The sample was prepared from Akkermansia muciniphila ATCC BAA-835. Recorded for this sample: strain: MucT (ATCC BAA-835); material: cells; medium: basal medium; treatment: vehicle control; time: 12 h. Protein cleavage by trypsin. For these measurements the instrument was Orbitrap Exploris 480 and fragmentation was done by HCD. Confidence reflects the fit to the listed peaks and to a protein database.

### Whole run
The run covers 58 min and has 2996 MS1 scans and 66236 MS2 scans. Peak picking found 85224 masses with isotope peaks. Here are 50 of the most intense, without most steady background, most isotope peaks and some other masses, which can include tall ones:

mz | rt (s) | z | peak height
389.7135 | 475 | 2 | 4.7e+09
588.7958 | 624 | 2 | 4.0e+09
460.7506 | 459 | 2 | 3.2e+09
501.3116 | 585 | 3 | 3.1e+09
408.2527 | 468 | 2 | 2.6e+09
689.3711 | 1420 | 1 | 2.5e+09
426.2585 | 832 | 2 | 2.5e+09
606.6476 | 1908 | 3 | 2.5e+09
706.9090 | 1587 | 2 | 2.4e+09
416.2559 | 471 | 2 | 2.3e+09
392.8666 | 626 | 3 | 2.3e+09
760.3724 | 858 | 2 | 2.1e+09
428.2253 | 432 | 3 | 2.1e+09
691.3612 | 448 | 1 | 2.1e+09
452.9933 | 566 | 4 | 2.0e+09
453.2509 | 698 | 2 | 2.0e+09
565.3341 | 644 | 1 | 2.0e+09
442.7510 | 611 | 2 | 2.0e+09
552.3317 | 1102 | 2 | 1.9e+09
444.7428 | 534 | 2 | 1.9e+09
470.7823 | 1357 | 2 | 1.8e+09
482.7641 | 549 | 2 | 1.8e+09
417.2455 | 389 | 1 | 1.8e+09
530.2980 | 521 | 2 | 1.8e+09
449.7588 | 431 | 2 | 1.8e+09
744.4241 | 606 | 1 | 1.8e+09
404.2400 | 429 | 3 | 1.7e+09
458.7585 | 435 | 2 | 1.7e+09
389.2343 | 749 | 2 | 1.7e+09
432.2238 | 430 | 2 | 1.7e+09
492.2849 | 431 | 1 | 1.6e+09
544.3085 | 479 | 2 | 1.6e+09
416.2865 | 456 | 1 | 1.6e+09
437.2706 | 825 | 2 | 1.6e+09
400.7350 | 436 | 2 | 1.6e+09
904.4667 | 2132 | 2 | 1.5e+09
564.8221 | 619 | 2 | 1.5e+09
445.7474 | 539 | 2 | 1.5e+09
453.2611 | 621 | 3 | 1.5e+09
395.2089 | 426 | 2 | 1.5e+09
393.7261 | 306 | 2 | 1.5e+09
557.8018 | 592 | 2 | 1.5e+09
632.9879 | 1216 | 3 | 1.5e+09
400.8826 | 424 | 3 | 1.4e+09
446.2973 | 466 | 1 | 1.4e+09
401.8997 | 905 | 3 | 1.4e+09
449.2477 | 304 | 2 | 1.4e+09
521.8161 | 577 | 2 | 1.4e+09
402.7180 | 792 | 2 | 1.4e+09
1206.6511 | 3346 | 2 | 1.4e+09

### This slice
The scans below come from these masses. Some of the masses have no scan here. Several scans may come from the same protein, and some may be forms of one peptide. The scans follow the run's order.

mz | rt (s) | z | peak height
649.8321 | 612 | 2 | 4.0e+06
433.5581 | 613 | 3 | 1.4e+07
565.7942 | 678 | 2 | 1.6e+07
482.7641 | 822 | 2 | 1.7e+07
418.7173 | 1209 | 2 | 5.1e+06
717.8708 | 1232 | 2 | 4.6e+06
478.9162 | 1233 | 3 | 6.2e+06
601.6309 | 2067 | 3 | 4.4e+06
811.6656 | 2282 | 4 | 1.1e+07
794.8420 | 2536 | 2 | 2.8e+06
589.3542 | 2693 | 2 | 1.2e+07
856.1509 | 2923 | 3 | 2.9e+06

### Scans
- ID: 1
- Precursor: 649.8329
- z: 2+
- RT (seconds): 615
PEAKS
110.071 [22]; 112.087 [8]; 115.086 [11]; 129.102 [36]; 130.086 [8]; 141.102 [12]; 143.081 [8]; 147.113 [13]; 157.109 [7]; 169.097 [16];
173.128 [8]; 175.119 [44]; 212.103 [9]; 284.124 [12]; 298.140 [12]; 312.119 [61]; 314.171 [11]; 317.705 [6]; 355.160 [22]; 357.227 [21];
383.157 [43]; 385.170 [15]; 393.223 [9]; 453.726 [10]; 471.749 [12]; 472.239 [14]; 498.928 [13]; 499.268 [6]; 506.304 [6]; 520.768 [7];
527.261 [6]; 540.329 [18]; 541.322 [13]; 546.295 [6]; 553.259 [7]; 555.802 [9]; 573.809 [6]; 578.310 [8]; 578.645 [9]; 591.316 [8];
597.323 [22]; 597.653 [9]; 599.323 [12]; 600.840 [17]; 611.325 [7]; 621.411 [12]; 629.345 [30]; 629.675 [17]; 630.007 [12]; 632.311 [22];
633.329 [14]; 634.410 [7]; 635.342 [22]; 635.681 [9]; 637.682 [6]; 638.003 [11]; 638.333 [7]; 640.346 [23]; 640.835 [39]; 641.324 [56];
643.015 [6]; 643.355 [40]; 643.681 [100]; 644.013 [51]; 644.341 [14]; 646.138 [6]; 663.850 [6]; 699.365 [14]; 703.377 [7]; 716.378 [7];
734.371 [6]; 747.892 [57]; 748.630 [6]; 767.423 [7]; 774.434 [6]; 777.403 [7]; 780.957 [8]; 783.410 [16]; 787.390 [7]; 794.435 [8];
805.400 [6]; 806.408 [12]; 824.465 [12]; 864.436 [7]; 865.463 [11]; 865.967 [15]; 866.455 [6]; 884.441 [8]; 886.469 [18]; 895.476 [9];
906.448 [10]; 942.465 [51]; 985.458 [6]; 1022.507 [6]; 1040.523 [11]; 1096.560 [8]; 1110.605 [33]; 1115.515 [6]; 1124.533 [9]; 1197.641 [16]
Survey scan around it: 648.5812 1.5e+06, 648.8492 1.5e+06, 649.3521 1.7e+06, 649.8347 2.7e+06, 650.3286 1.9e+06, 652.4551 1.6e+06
Fragment assignments: {"175.119": "y1 +R", "393.223": "y3 +FA", "357.227": "b3 +SLR", "777.403": "b7", "906.448": "b8 +E", "453.726": "b8++", "527.261": "b9++ +F", "1124.533": "b10 +A", "157.109": "y1-H2O", "597.323": "y10-H2O++", "173.128": "a2", "1096.560": "a10", "640.835": "parent-H2O++", "641.324": "parent-NH3++", "110.071": "immonium H", "112.087": "immonium R-NH3"}
Assignment: SLRPHGEEFAR (prob. 90%)
Source protein: Glycoside hydrolase family 95 (Amuc_0186, B2UM81)

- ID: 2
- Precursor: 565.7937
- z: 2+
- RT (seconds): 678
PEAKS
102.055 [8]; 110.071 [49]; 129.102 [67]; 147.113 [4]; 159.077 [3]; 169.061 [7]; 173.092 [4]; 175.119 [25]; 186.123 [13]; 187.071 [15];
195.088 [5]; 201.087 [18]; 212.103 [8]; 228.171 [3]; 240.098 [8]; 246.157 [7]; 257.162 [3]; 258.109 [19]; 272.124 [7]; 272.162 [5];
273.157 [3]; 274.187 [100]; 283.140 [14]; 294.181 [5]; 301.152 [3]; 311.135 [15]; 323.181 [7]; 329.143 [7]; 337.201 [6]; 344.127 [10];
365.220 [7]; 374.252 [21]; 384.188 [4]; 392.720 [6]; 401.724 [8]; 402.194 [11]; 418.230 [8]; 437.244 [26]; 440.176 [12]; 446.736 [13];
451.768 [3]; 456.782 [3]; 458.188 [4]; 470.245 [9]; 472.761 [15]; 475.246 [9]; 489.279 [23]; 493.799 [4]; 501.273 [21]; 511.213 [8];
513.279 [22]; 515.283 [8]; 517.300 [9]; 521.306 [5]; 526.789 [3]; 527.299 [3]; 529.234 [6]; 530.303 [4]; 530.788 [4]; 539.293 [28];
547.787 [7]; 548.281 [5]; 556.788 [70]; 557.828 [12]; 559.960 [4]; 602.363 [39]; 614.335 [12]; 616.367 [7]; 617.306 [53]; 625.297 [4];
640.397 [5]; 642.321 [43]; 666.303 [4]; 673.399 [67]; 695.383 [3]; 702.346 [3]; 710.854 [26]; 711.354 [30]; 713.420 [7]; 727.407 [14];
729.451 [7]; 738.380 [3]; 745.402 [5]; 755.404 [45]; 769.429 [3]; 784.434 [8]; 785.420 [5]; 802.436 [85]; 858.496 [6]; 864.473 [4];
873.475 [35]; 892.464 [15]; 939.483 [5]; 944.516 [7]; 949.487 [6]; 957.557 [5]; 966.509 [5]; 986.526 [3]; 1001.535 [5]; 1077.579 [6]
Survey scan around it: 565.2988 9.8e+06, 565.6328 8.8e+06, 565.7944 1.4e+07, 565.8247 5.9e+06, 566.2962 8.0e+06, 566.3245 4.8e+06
Fragment assignments: {"175.119": "y1 +R", "246.157": "y2 +A", "374.252": "y3 +K", "489.279": "y4 +D", "602.363": "y5 +L", "673.399": "y6 +A", "337.201": "y6++", "802.436": "y7 +E", "401.724": "y7++", "873.475": "y8 +A", "437.244": "y8++", "944.516": "y9 +A", "472.761": "y9++", "1001.535": "y10 +G", "501.273": "y10++", "187.071": "b2 +EG", "258.109": "b3 +A", "329.143": "b4 +A", "458.188": "b5 +E", "784.434": "y7-H2O", "785.420": "y7-NH3", "392.720": "y7-H2O++", "169.061": "b2-H2O", "240.098": "b3-H2O", "311.135": "b4-H2O", "440.176": "b5-H2O", "511.213": "b6-H2O", "102.055": "a1", "159.077": "a2", "301.152": "a4", "556.788": "parent-H2O++", "173.092": "int. AE-CO", "201.087": "int. AE", "272.124": "int. AAE"}
Assignment: EGAAEALDKAR (prob. 99%)
Source protein: Glycoside hydrolase family 95 (Amuc_0186, B2UM81)
Probable second peptide in the scan: RLNEEIHGKPMDVR, charge 3, m/z 565.30; its peaks: y2 274.187, b4 513.279, y5 617.306, b5 642.321, y6 745.402, b6 755.404, b7 892.464, y8 939.483, b8 949.487, b9 1077.579

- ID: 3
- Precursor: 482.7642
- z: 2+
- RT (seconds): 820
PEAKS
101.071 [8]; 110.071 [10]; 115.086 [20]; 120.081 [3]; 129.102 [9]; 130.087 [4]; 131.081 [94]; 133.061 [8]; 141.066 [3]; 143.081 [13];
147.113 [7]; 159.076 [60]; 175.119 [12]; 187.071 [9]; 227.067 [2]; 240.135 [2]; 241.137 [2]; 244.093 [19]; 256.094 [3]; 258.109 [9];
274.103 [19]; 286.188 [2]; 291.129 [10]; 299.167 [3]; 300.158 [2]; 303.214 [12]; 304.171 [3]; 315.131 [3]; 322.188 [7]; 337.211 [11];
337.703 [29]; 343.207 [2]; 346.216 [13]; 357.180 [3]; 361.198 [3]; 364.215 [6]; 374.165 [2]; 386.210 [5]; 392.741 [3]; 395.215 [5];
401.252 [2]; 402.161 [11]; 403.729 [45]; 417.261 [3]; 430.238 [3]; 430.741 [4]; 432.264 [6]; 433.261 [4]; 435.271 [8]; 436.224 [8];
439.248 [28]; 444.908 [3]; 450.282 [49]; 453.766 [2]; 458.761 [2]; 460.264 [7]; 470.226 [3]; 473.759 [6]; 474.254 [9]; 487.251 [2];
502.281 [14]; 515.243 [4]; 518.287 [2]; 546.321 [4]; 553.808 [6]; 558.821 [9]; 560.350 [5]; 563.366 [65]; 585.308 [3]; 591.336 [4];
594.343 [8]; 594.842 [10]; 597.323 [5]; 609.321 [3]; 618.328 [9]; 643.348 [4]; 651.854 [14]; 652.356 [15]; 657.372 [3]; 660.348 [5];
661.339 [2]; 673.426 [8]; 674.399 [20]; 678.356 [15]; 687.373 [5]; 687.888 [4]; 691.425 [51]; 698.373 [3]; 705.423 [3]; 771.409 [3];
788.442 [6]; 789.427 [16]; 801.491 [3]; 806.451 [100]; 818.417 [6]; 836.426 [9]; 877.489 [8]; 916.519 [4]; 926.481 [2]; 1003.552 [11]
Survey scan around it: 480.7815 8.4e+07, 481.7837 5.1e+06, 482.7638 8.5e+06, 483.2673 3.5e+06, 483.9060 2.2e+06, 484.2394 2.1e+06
Fragment assignments: {"147.113": "y1 +K", "303.214": "y2 +R", "450.282": "y3 +F", "563.366": "y4 +L", "691.425": "y5 +Q", "346.216": "y5++", "806.451": "y6 +D", "403.729": "y6++", "877.489": "y7 +A", "439.248": "y7++", "159.076": "b2 +SA", "274.103": "b3 +D", "402.161": "b4 +Q", "515.243": "b5 +L", "818.417": "b7 +FR", "129.102": "y1-H2O", "130.087": "y1-NH3", "286.188": "y2-NH3", "674.399": "y5-NH3", "337.703": "y5-NH3++", "788.442": "y6-H2O", "789.427": "y6-NH3", "395.215": "y6-NH3++", "430.238": "y7-H2O++", "141.066": "b2-H2O", "256.094": "b3-H2O", "131.081": "a2", "374.165": "a4", "487.251": "a5", "473.759": "parent-H2O++", "474.254": "parent-NH3++", "187.071": "int. AD", "244.093": "int. DQ", "315.131": "int. ADQ", "417.261": "int. LFR", "101.071": "immonium Q", "120.081": "immonium F"}
Assignment: SADQLFRK (prob. 99%)
Source protein: Glycoside hydrolase family 95 (Amuc_0186, B2UM81)
Probable second peptide in the scan: AADALSDQLKKER, charge 3, m/z 482.26; its peaks: b2 143.081, y1 175.119, b3 258.109, y4 560.350, y6 801.491, y7 916.519, y8 1003.552

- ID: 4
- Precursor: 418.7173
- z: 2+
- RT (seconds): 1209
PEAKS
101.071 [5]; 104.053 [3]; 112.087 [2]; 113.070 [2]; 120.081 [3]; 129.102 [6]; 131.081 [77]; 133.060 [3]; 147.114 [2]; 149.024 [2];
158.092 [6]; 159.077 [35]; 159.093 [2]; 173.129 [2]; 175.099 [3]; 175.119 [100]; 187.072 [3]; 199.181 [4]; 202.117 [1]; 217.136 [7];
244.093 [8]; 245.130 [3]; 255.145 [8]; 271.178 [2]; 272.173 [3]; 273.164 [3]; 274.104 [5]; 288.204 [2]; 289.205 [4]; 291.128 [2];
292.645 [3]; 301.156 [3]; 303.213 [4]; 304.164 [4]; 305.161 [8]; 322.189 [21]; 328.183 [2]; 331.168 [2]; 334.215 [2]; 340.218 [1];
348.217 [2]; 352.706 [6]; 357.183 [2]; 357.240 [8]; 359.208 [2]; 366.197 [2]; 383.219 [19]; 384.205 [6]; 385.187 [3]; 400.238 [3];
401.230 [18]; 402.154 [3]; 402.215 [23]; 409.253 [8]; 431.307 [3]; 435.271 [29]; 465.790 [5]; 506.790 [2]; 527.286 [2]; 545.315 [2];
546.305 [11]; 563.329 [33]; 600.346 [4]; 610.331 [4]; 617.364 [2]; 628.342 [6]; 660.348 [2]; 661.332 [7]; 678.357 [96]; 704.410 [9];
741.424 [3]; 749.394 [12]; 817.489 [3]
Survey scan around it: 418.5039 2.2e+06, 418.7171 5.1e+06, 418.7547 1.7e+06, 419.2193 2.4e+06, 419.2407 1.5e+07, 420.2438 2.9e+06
Compared with scan 3, this peptide measures about 128.09 Da lighter. The peaks in common include that scan's b2 and b3. Moved by the same mass: that scan's y2 to 175.119 (y1 here), y3 to 322.189 (y2 here), y4 to 435.271 (y3 here), y5 to 563.329 (y4 here), y6 to 678.357 (y5 here).
Fragment assignments: {"175.119": "y1 +R", "322.189": "y2 +F", "435.271": "y3 +L", "563.329": "y4 +Q", "678.357": "y5 +D", "749.394": "y6 +A", "159.077": "b2 +SA", "274.104": "b3 +D", "158.092": "y1-NH3", "305.161": "y2-NH3", "546.305": "y4-NH3", "660.348": "y5-H2O", "661.332": "y5-NH3", "331.168": "y5-NH3++", "366.197": "y6-H2O++", "131.081": "a2", "187.072": "int. AD", "244.093": "int. DQ", "101.071": "immonium Q", "112.087": "immonium R-NH3", "120.081": "immonium F"}
Assignment: SADQLFR (prob. 99%)
Source protein: Glycoside hydrolase family 95 (Amuc_0186, B2UM81)
Probable second peptide in the scan: VRVDGTLLLSADKKR, charge 4, m/z 418.50; its peaks: y2 303.213, y3 431.307, b6 628.342, y6 704.410, b7 741.424, y7 817.489

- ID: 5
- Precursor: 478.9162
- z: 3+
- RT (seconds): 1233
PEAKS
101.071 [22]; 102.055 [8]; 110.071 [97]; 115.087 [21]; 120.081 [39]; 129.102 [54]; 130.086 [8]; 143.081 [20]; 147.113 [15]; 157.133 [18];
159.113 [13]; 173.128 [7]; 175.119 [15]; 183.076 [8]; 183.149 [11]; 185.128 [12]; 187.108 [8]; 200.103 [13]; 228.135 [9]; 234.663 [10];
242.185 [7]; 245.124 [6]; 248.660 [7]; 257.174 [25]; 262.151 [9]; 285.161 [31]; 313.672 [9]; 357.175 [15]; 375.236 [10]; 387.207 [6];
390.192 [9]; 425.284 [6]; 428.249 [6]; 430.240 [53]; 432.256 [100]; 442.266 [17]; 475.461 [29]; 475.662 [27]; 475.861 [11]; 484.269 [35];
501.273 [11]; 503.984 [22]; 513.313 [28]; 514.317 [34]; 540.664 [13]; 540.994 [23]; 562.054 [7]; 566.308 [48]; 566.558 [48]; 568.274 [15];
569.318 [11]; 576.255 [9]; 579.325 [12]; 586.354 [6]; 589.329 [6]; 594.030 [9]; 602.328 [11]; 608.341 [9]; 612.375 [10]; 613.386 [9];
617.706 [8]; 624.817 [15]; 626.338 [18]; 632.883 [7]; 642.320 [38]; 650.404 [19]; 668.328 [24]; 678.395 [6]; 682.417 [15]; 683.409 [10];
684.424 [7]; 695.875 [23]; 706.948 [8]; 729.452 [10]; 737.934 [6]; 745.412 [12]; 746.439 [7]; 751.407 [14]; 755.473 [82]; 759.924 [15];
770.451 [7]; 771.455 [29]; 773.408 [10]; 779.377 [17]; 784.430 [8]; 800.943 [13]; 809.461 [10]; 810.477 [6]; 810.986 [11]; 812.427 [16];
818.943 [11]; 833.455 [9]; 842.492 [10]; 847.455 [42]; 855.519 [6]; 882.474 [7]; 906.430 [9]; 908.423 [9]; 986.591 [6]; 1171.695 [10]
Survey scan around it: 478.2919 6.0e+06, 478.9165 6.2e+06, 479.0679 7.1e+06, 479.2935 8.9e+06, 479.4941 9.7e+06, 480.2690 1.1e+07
Fragment assignments: {"175.119": "y1 +R", "262.151": "y2 +S", "430.240": "y4 +PA", "642.320": "y6 +PD", "779.377": "y7 +H", "390.192": "y7++", "908.423": "y8 +E", "568.274": "y10++ +NL", "624.817": "y11++ +L", "668.328": "y12++ +S", "187.108": "b2 +VS", "245.124": "y2-NH3", "159.113": "a2", "102.055": "immonium E", "110.071": "immonium H"}
Assignment: VSLNLEHPDPASR (prob. 95%)
Source protein: a variant or close relative of Glycoside hydrolase family 95 (Amuc_0186, B2UM81)
Probable second peptide in the scan: KGQEIVREPRPVEVFGHGISR, charge 5, m/z 478.87; its peaks: y3 375.236, y4 432.256, y5 569.318, y6 626.338, y7 773.408

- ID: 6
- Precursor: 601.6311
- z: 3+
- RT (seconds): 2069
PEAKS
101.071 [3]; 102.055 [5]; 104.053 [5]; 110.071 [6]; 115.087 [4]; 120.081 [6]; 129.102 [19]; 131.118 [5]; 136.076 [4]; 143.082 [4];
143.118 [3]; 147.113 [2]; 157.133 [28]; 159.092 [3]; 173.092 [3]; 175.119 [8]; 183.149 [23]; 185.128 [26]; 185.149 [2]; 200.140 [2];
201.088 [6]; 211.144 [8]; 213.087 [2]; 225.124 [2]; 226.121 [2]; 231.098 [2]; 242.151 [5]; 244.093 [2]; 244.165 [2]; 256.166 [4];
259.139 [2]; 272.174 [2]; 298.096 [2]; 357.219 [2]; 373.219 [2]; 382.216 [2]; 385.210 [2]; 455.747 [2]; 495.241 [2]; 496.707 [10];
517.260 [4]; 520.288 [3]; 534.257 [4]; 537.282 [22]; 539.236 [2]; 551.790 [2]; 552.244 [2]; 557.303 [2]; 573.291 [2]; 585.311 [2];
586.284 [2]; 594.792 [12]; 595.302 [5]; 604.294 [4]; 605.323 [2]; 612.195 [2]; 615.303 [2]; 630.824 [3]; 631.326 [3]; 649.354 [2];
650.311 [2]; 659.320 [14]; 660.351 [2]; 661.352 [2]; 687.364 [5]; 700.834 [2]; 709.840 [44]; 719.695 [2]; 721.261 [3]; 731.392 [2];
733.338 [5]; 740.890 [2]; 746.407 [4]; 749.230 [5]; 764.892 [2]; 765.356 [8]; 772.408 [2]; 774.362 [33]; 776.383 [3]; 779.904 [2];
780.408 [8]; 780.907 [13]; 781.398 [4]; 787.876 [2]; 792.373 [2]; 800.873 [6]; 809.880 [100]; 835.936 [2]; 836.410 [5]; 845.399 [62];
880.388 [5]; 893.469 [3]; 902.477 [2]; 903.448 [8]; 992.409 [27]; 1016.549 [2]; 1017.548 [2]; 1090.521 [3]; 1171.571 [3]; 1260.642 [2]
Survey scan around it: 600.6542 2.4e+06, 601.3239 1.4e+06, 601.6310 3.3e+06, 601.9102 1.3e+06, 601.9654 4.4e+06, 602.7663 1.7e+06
Fragment assignments: {"175.119": "y1 +R", "520.288": "y4 +LMT", "382.216": "y6++ +SR", "455.747": "y7++ +F", "537.282": "y8++ +Y", "594.792": "y9++ +D", "659.320": "y10++ +E", "709.840": "y11++ +T", "774.362": "y12++ +E", "809.880": "y13++ +A", "845.399": "y14++ +A", "185.128": "b2 +LA", "256.166": "b3 +A", "385.210": "b4 +E", "615.303": "b6 +TE", "259.139": "y2-NH3", "893.469": "y7-NH3", "586.284": "y9-NH3++", "650.311": "y10-H2O++", "700.834": "y11-H2O++", "765.356": "y12-H2O++", "800.873": "y13-H2O++", "157.133": "a2", "115.087": "int. AA-CO", "143.082": "int. AA", "173.092": "int. AE-CO", "201.088": "int. AE", "213.087": "int. ET-H2O", "231.098": "int. ET", "102.055": "immonium E", "104.053": "immonium M", "120.081": "immonium F", "136.076": "immonium Y"}
Assignment: LAAETEDYFSRLMTR (prob. 99%)
Source protein: Glycoside hydrolase family 95 (Amuc_0186, B2UM81)

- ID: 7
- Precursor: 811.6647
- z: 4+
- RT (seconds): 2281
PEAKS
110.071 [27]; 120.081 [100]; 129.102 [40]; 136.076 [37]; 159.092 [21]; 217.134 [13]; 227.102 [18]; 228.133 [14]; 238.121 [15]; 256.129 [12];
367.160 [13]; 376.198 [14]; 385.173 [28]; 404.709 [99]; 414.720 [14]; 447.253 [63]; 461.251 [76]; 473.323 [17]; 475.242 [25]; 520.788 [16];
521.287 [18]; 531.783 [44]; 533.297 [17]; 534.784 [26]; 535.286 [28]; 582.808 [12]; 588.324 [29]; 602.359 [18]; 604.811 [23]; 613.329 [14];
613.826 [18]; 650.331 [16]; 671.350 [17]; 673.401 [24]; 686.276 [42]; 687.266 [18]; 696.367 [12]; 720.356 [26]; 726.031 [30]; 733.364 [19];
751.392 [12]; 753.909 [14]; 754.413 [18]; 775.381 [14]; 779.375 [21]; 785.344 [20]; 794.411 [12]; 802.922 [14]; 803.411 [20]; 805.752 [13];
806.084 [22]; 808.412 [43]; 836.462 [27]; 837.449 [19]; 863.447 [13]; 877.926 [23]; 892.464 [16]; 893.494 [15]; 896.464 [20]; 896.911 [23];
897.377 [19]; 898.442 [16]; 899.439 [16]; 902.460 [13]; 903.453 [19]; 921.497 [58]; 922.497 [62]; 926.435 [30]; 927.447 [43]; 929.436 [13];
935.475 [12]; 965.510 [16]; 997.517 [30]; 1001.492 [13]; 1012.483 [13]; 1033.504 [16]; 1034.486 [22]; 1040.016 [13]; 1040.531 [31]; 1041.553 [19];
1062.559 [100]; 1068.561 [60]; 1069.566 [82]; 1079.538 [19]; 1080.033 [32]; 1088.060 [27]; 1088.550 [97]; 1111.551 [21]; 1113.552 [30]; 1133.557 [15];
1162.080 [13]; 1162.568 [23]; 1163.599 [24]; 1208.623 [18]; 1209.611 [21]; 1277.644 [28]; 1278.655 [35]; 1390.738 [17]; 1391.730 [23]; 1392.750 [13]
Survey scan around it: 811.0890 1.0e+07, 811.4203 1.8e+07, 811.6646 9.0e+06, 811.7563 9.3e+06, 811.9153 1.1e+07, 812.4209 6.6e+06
Fragment assignments: {"473.323": "y4", "602.359": "y5 +E", "673.401": "y6 +A", "836.462": "y7 +Y", "965.510": "y8 +E", "1062.559": "y9 +P", "531.783": "y9++", "1163.599": "y10 +T", "1278.655": "y11 +N[Deamidated]", "1391.730": "y12 +L", "696.367": "y12++", "803.411": "y14++ +DV", "896.464": "y15++ +W", "1040.016": "y18++ +GTE", "1088.550": "y19++ +P", "726.031": "y19+++", "1162.080": "y20++ +F", "475.242": "b4", "238.121": "b4++", "588.324": "b5 +L", "751.392": "b6 +Y", "376.198": "b6++", "808.412": "b7 +G", "404.709": "b7++", "921.497": "b8 +L", "461.251": "b8++", "1068.561": "b9 +F", "534.784": "b9++", "129.102": "y1-H2O", "794.411": "y14-H2O++", "1079.538": "y19-H2O++", "1080.033": "y19-NH3++", "1209.611": "y21-H2O++", "733.364": "b6-H2O", "227.102": "int. PE", "256.129": "int. PGT", "385.173": "int. PGTE", "686.276": "int. PGTEWD", "110.071": "immonium H", "120.081": "immonium F", "136.076": "immonium Y", "159.092": "immonium W", "535.286": "b9++ M+1", "922.497": "b8 M+1"}
Assignment: HISHLYGLFPGTEWDVLN[Deamidated]TPEYAEAVRK (prob. 50%); else HISHLYGLFPGTEWDVLNTPEYAEAVRK at M+1 (prob. 10%)
The extra dalton could be deamidation or an isotope peak.
Source protein: Glycoside hydrolase family 95 (Amuc_0186, B2UM81), if the peptide is right

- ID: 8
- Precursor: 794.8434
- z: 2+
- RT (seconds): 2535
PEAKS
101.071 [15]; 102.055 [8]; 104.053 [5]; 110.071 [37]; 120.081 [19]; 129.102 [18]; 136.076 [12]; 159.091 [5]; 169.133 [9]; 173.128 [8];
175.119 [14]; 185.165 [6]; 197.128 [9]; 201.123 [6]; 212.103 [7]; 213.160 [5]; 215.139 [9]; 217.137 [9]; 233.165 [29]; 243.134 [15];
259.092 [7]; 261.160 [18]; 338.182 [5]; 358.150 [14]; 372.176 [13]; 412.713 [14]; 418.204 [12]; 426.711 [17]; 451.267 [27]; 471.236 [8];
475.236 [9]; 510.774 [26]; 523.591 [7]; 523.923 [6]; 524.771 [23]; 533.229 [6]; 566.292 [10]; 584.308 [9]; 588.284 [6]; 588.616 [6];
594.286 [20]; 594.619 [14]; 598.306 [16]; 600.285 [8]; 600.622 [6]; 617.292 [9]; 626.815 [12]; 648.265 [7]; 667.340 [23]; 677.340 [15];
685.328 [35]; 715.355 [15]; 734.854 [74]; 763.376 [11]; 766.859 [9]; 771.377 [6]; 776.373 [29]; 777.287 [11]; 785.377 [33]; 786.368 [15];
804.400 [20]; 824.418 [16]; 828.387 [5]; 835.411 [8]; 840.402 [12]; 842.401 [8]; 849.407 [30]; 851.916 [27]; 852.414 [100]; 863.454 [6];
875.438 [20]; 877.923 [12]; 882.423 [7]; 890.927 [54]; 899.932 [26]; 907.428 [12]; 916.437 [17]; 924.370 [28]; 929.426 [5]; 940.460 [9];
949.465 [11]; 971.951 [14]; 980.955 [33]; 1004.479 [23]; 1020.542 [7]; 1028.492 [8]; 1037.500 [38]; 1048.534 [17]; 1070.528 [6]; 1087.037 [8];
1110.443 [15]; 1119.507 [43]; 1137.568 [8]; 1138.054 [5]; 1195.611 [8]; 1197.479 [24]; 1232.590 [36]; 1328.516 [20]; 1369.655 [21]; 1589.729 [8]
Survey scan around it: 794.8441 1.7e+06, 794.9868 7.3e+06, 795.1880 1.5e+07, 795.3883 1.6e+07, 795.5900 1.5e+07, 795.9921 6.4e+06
Fragment assignments: {"175.119": "y1 +R", "418.204": "y4 +GEG", "533.229": "y5 +D", "648.265": "y6 +D", "924.370": "y8 +FE", "1110.443": "y9 +W", "1197.479": "y10 +S", "1328.516": "y11 +M", "261.160": "b2 +FI", "233.165": "a2", "102.055": "immonium E", "104.053": "immonium M", "120.081": "immonium F", "159.091": "immonium W"}
Assignment: FIMSWFEDDGEGR (prob. 90%)
Source protein: Glycoside hydrolase family 95 (Amuc_0186, B2UM81)
Probable second peptide in the scan: MIERGQHPVFGTDTQTVLEEIGYHLDEAHTDLYR, charge 5, m/z 794.99; its peaks: y2 338.182, y3 451.267, y4 566.292, y5 667.340, b6 715.355, y6 804.400, b7 852.414, y7 875.438, b8 949.465, y8 1004.479, b9 1048.534, y9 1119.507, y10 1232.590, y11 1369.655, y13 1589.729

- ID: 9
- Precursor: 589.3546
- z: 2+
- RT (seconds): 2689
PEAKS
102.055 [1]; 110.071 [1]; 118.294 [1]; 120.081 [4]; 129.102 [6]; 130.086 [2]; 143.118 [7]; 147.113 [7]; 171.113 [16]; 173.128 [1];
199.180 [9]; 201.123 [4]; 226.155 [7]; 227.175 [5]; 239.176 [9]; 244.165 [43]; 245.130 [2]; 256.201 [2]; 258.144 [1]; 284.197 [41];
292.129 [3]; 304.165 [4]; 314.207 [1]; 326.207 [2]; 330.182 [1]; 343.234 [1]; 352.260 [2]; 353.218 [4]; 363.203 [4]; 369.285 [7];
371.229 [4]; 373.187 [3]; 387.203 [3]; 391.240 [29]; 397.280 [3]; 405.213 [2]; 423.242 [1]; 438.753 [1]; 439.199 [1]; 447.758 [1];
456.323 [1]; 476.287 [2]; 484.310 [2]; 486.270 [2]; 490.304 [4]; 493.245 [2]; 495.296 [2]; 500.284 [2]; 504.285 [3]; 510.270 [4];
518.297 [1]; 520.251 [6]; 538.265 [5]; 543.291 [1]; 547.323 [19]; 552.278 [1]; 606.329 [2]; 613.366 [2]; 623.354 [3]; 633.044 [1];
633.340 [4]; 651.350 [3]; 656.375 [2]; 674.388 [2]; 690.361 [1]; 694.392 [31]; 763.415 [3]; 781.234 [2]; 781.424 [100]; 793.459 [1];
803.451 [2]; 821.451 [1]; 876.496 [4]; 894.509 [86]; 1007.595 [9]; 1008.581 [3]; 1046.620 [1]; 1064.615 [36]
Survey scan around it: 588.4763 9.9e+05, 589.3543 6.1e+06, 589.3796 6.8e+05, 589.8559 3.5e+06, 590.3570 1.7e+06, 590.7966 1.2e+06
Fragment assignments: {"147.113": "y1 +K", "244.165": "y2 +P", "490.304": "y4 +VF", "547.323": "y5 +G", "694.392": "y6 +F", "781.424": "y7 +S", "894.509": "y8 +L", "447.758": "y8++", "1007.595": "y9 +I", "1064.615": "y10 +G", "171.113": "b2 +LG", "284.197": "b3 +I", "397.280": "b4 +L", "484.310": "b5 +S", "129.102": "y1-H2O", "130.086": "y1-NH3", "226.155": "y2-H2O", "763.415": "y7-H2O", "876.496": "y8-H2O", "438.753": "y8-H2O++", "495.296": "y9-H2O++", "613.366": "b6-H2O", "143.118": "a2", "256.201": "a3", "369.285": "a4", "173.128": "int. LS-CO", "199.180": "int. IL-CO", "201.123": "int. LS", "227.175": "int. IL", "245.130": "int. FP", "292.129": "int. SFG", "304.165": "int. FGV", "314.207": "int. ILS", "371.229": "int. GILS", "405.213": "int. LSFG", "120.081": "immonium F"}
Assignment: LGILSFGVFPK (prob. 99%)
Source protein: Glycoside hydrolase family 95 (Amuc_0186, B2UM81)

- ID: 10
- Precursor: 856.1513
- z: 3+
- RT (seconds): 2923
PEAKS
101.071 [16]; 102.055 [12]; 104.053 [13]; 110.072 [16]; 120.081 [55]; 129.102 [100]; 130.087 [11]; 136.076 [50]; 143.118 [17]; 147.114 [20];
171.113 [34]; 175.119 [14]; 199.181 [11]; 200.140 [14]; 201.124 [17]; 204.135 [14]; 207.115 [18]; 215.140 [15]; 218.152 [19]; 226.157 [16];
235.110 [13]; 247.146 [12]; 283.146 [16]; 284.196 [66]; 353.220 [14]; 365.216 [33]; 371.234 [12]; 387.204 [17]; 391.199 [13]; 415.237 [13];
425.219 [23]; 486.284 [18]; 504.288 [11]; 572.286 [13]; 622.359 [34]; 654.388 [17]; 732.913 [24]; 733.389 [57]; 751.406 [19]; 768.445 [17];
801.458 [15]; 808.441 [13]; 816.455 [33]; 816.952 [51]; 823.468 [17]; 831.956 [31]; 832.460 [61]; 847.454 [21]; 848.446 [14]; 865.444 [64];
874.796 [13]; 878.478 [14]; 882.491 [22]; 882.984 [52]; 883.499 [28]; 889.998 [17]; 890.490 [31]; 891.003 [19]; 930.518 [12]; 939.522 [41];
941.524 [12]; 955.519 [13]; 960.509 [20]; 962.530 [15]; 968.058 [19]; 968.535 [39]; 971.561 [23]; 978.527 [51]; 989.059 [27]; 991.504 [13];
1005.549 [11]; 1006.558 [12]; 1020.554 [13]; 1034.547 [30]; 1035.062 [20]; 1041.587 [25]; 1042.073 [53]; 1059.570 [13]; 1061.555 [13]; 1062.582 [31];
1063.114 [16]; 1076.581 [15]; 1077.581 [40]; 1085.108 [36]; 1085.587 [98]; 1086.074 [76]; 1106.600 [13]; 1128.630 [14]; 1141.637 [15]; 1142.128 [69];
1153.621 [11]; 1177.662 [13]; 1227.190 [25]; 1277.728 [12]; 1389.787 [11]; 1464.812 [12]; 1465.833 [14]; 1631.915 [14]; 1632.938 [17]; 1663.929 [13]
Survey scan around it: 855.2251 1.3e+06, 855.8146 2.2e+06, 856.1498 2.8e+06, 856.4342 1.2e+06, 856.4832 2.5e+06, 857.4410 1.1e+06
Fragment assignments: {"147.114": "y1 +K", "218.152": "y2 +A", "365.216": "y3 +F", "622.359": "y6 +GSI", "751.406": "y7 +E", "865.444": "y8 +N", "978.527": "y9 +L", "1077.581": "y10 +V", "1277.728": "y12 +TV", "1631.915": "y15 +PKE", "816.455": "y15++", "889.998": "y16++ +F", "939.522": "y17++ +V", "968.058": "y18++ +G", "1041.587": "y19++ +F", "1085.108": "y20++ +S", "1141.637": "y21++ +L", "171.113": "b2 +LG", "284.196": "b3 +I", "1389.787": "b13", "129.102": "y1-H2O", "130.087": "y1-NH3", "200.140": "y2-H2O", "201.124": "y2-NH3", "733.389": "y7-H2O", "960.509": "y9-H2O", "1059.570": "y10-H2O", "930.518": "y17-H2O++", "1076.581": "y20-NH3++", "143.118": "a2", "371.234": "int. GILS", "391.199": "int. SFGV", "654.388": "int. PKETVV", "102.055": "immonium E", "120.081": "immonium F", "816.952": "y15++ M+1"}
Assignment: LGILSFGVFPKETVVLNEGSIFAK at M+1 (prob. 99%)
Source protein: Glycoside hydrolase family 95 (Amuc_0186, B2UM81)

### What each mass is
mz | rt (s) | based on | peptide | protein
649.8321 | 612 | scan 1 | SLRPHGEEFAR | Glycoside hydrolase family 95 (B2UM81)
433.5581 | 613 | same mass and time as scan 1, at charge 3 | SLRPHGEEFAR | Glycoside hydrolase family 95 (B2UM81)
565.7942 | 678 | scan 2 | EGAAEALDKAR | Glycoside hydrolase family 95 (B2UM81)
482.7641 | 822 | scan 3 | SADQLFRK | Glycoside hydrolase family 95 (B2UM81)
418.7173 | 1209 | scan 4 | SADQLFR | Glycoside hydrolase family 95 (B2UM81)
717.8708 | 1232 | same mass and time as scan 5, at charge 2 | VSLNLEHPDPASR | a variant or close relative of Glycoside hydrolase family 95 (B2UM81)
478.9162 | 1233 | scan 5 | VSLNLEHPDPASR | a variant or close relative of Glycoside hydrolase family 95 (B2UM81)
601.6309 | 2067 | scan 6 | LAAETEDYFSRLMTR | Glycoside hydrolase family 95 (B2UM81)
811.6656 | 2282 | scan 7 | HISHLYGLFPGTEWDVLN[Deamidated]TPEYAEAVRK (only a guess) | Glycoside hydrolase family 95 (B2UM81), if the peptide is right
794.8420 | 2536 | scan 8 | FIMSWFEDDGEGR | Glycoside hydrolase family 95 (B2UM81)
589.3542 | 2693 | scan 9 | LGILSFGVFPK | Glycoside hydrolase family 95 (B2UM81)
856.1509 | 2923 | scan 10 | LGILSFGVFPKETVVLNEGSIFAK at M+1 | Glycoside hydrolase family 95 (B2UM81)

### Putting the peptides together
- Scans 1, 2, 3, 4, 5, 6, 8, 9 and 10: 9 peptides of Glycoside hydrolase family 95 (Amuc_0186, B2UM81) or of its close relatives. Scan 7 may belong here too.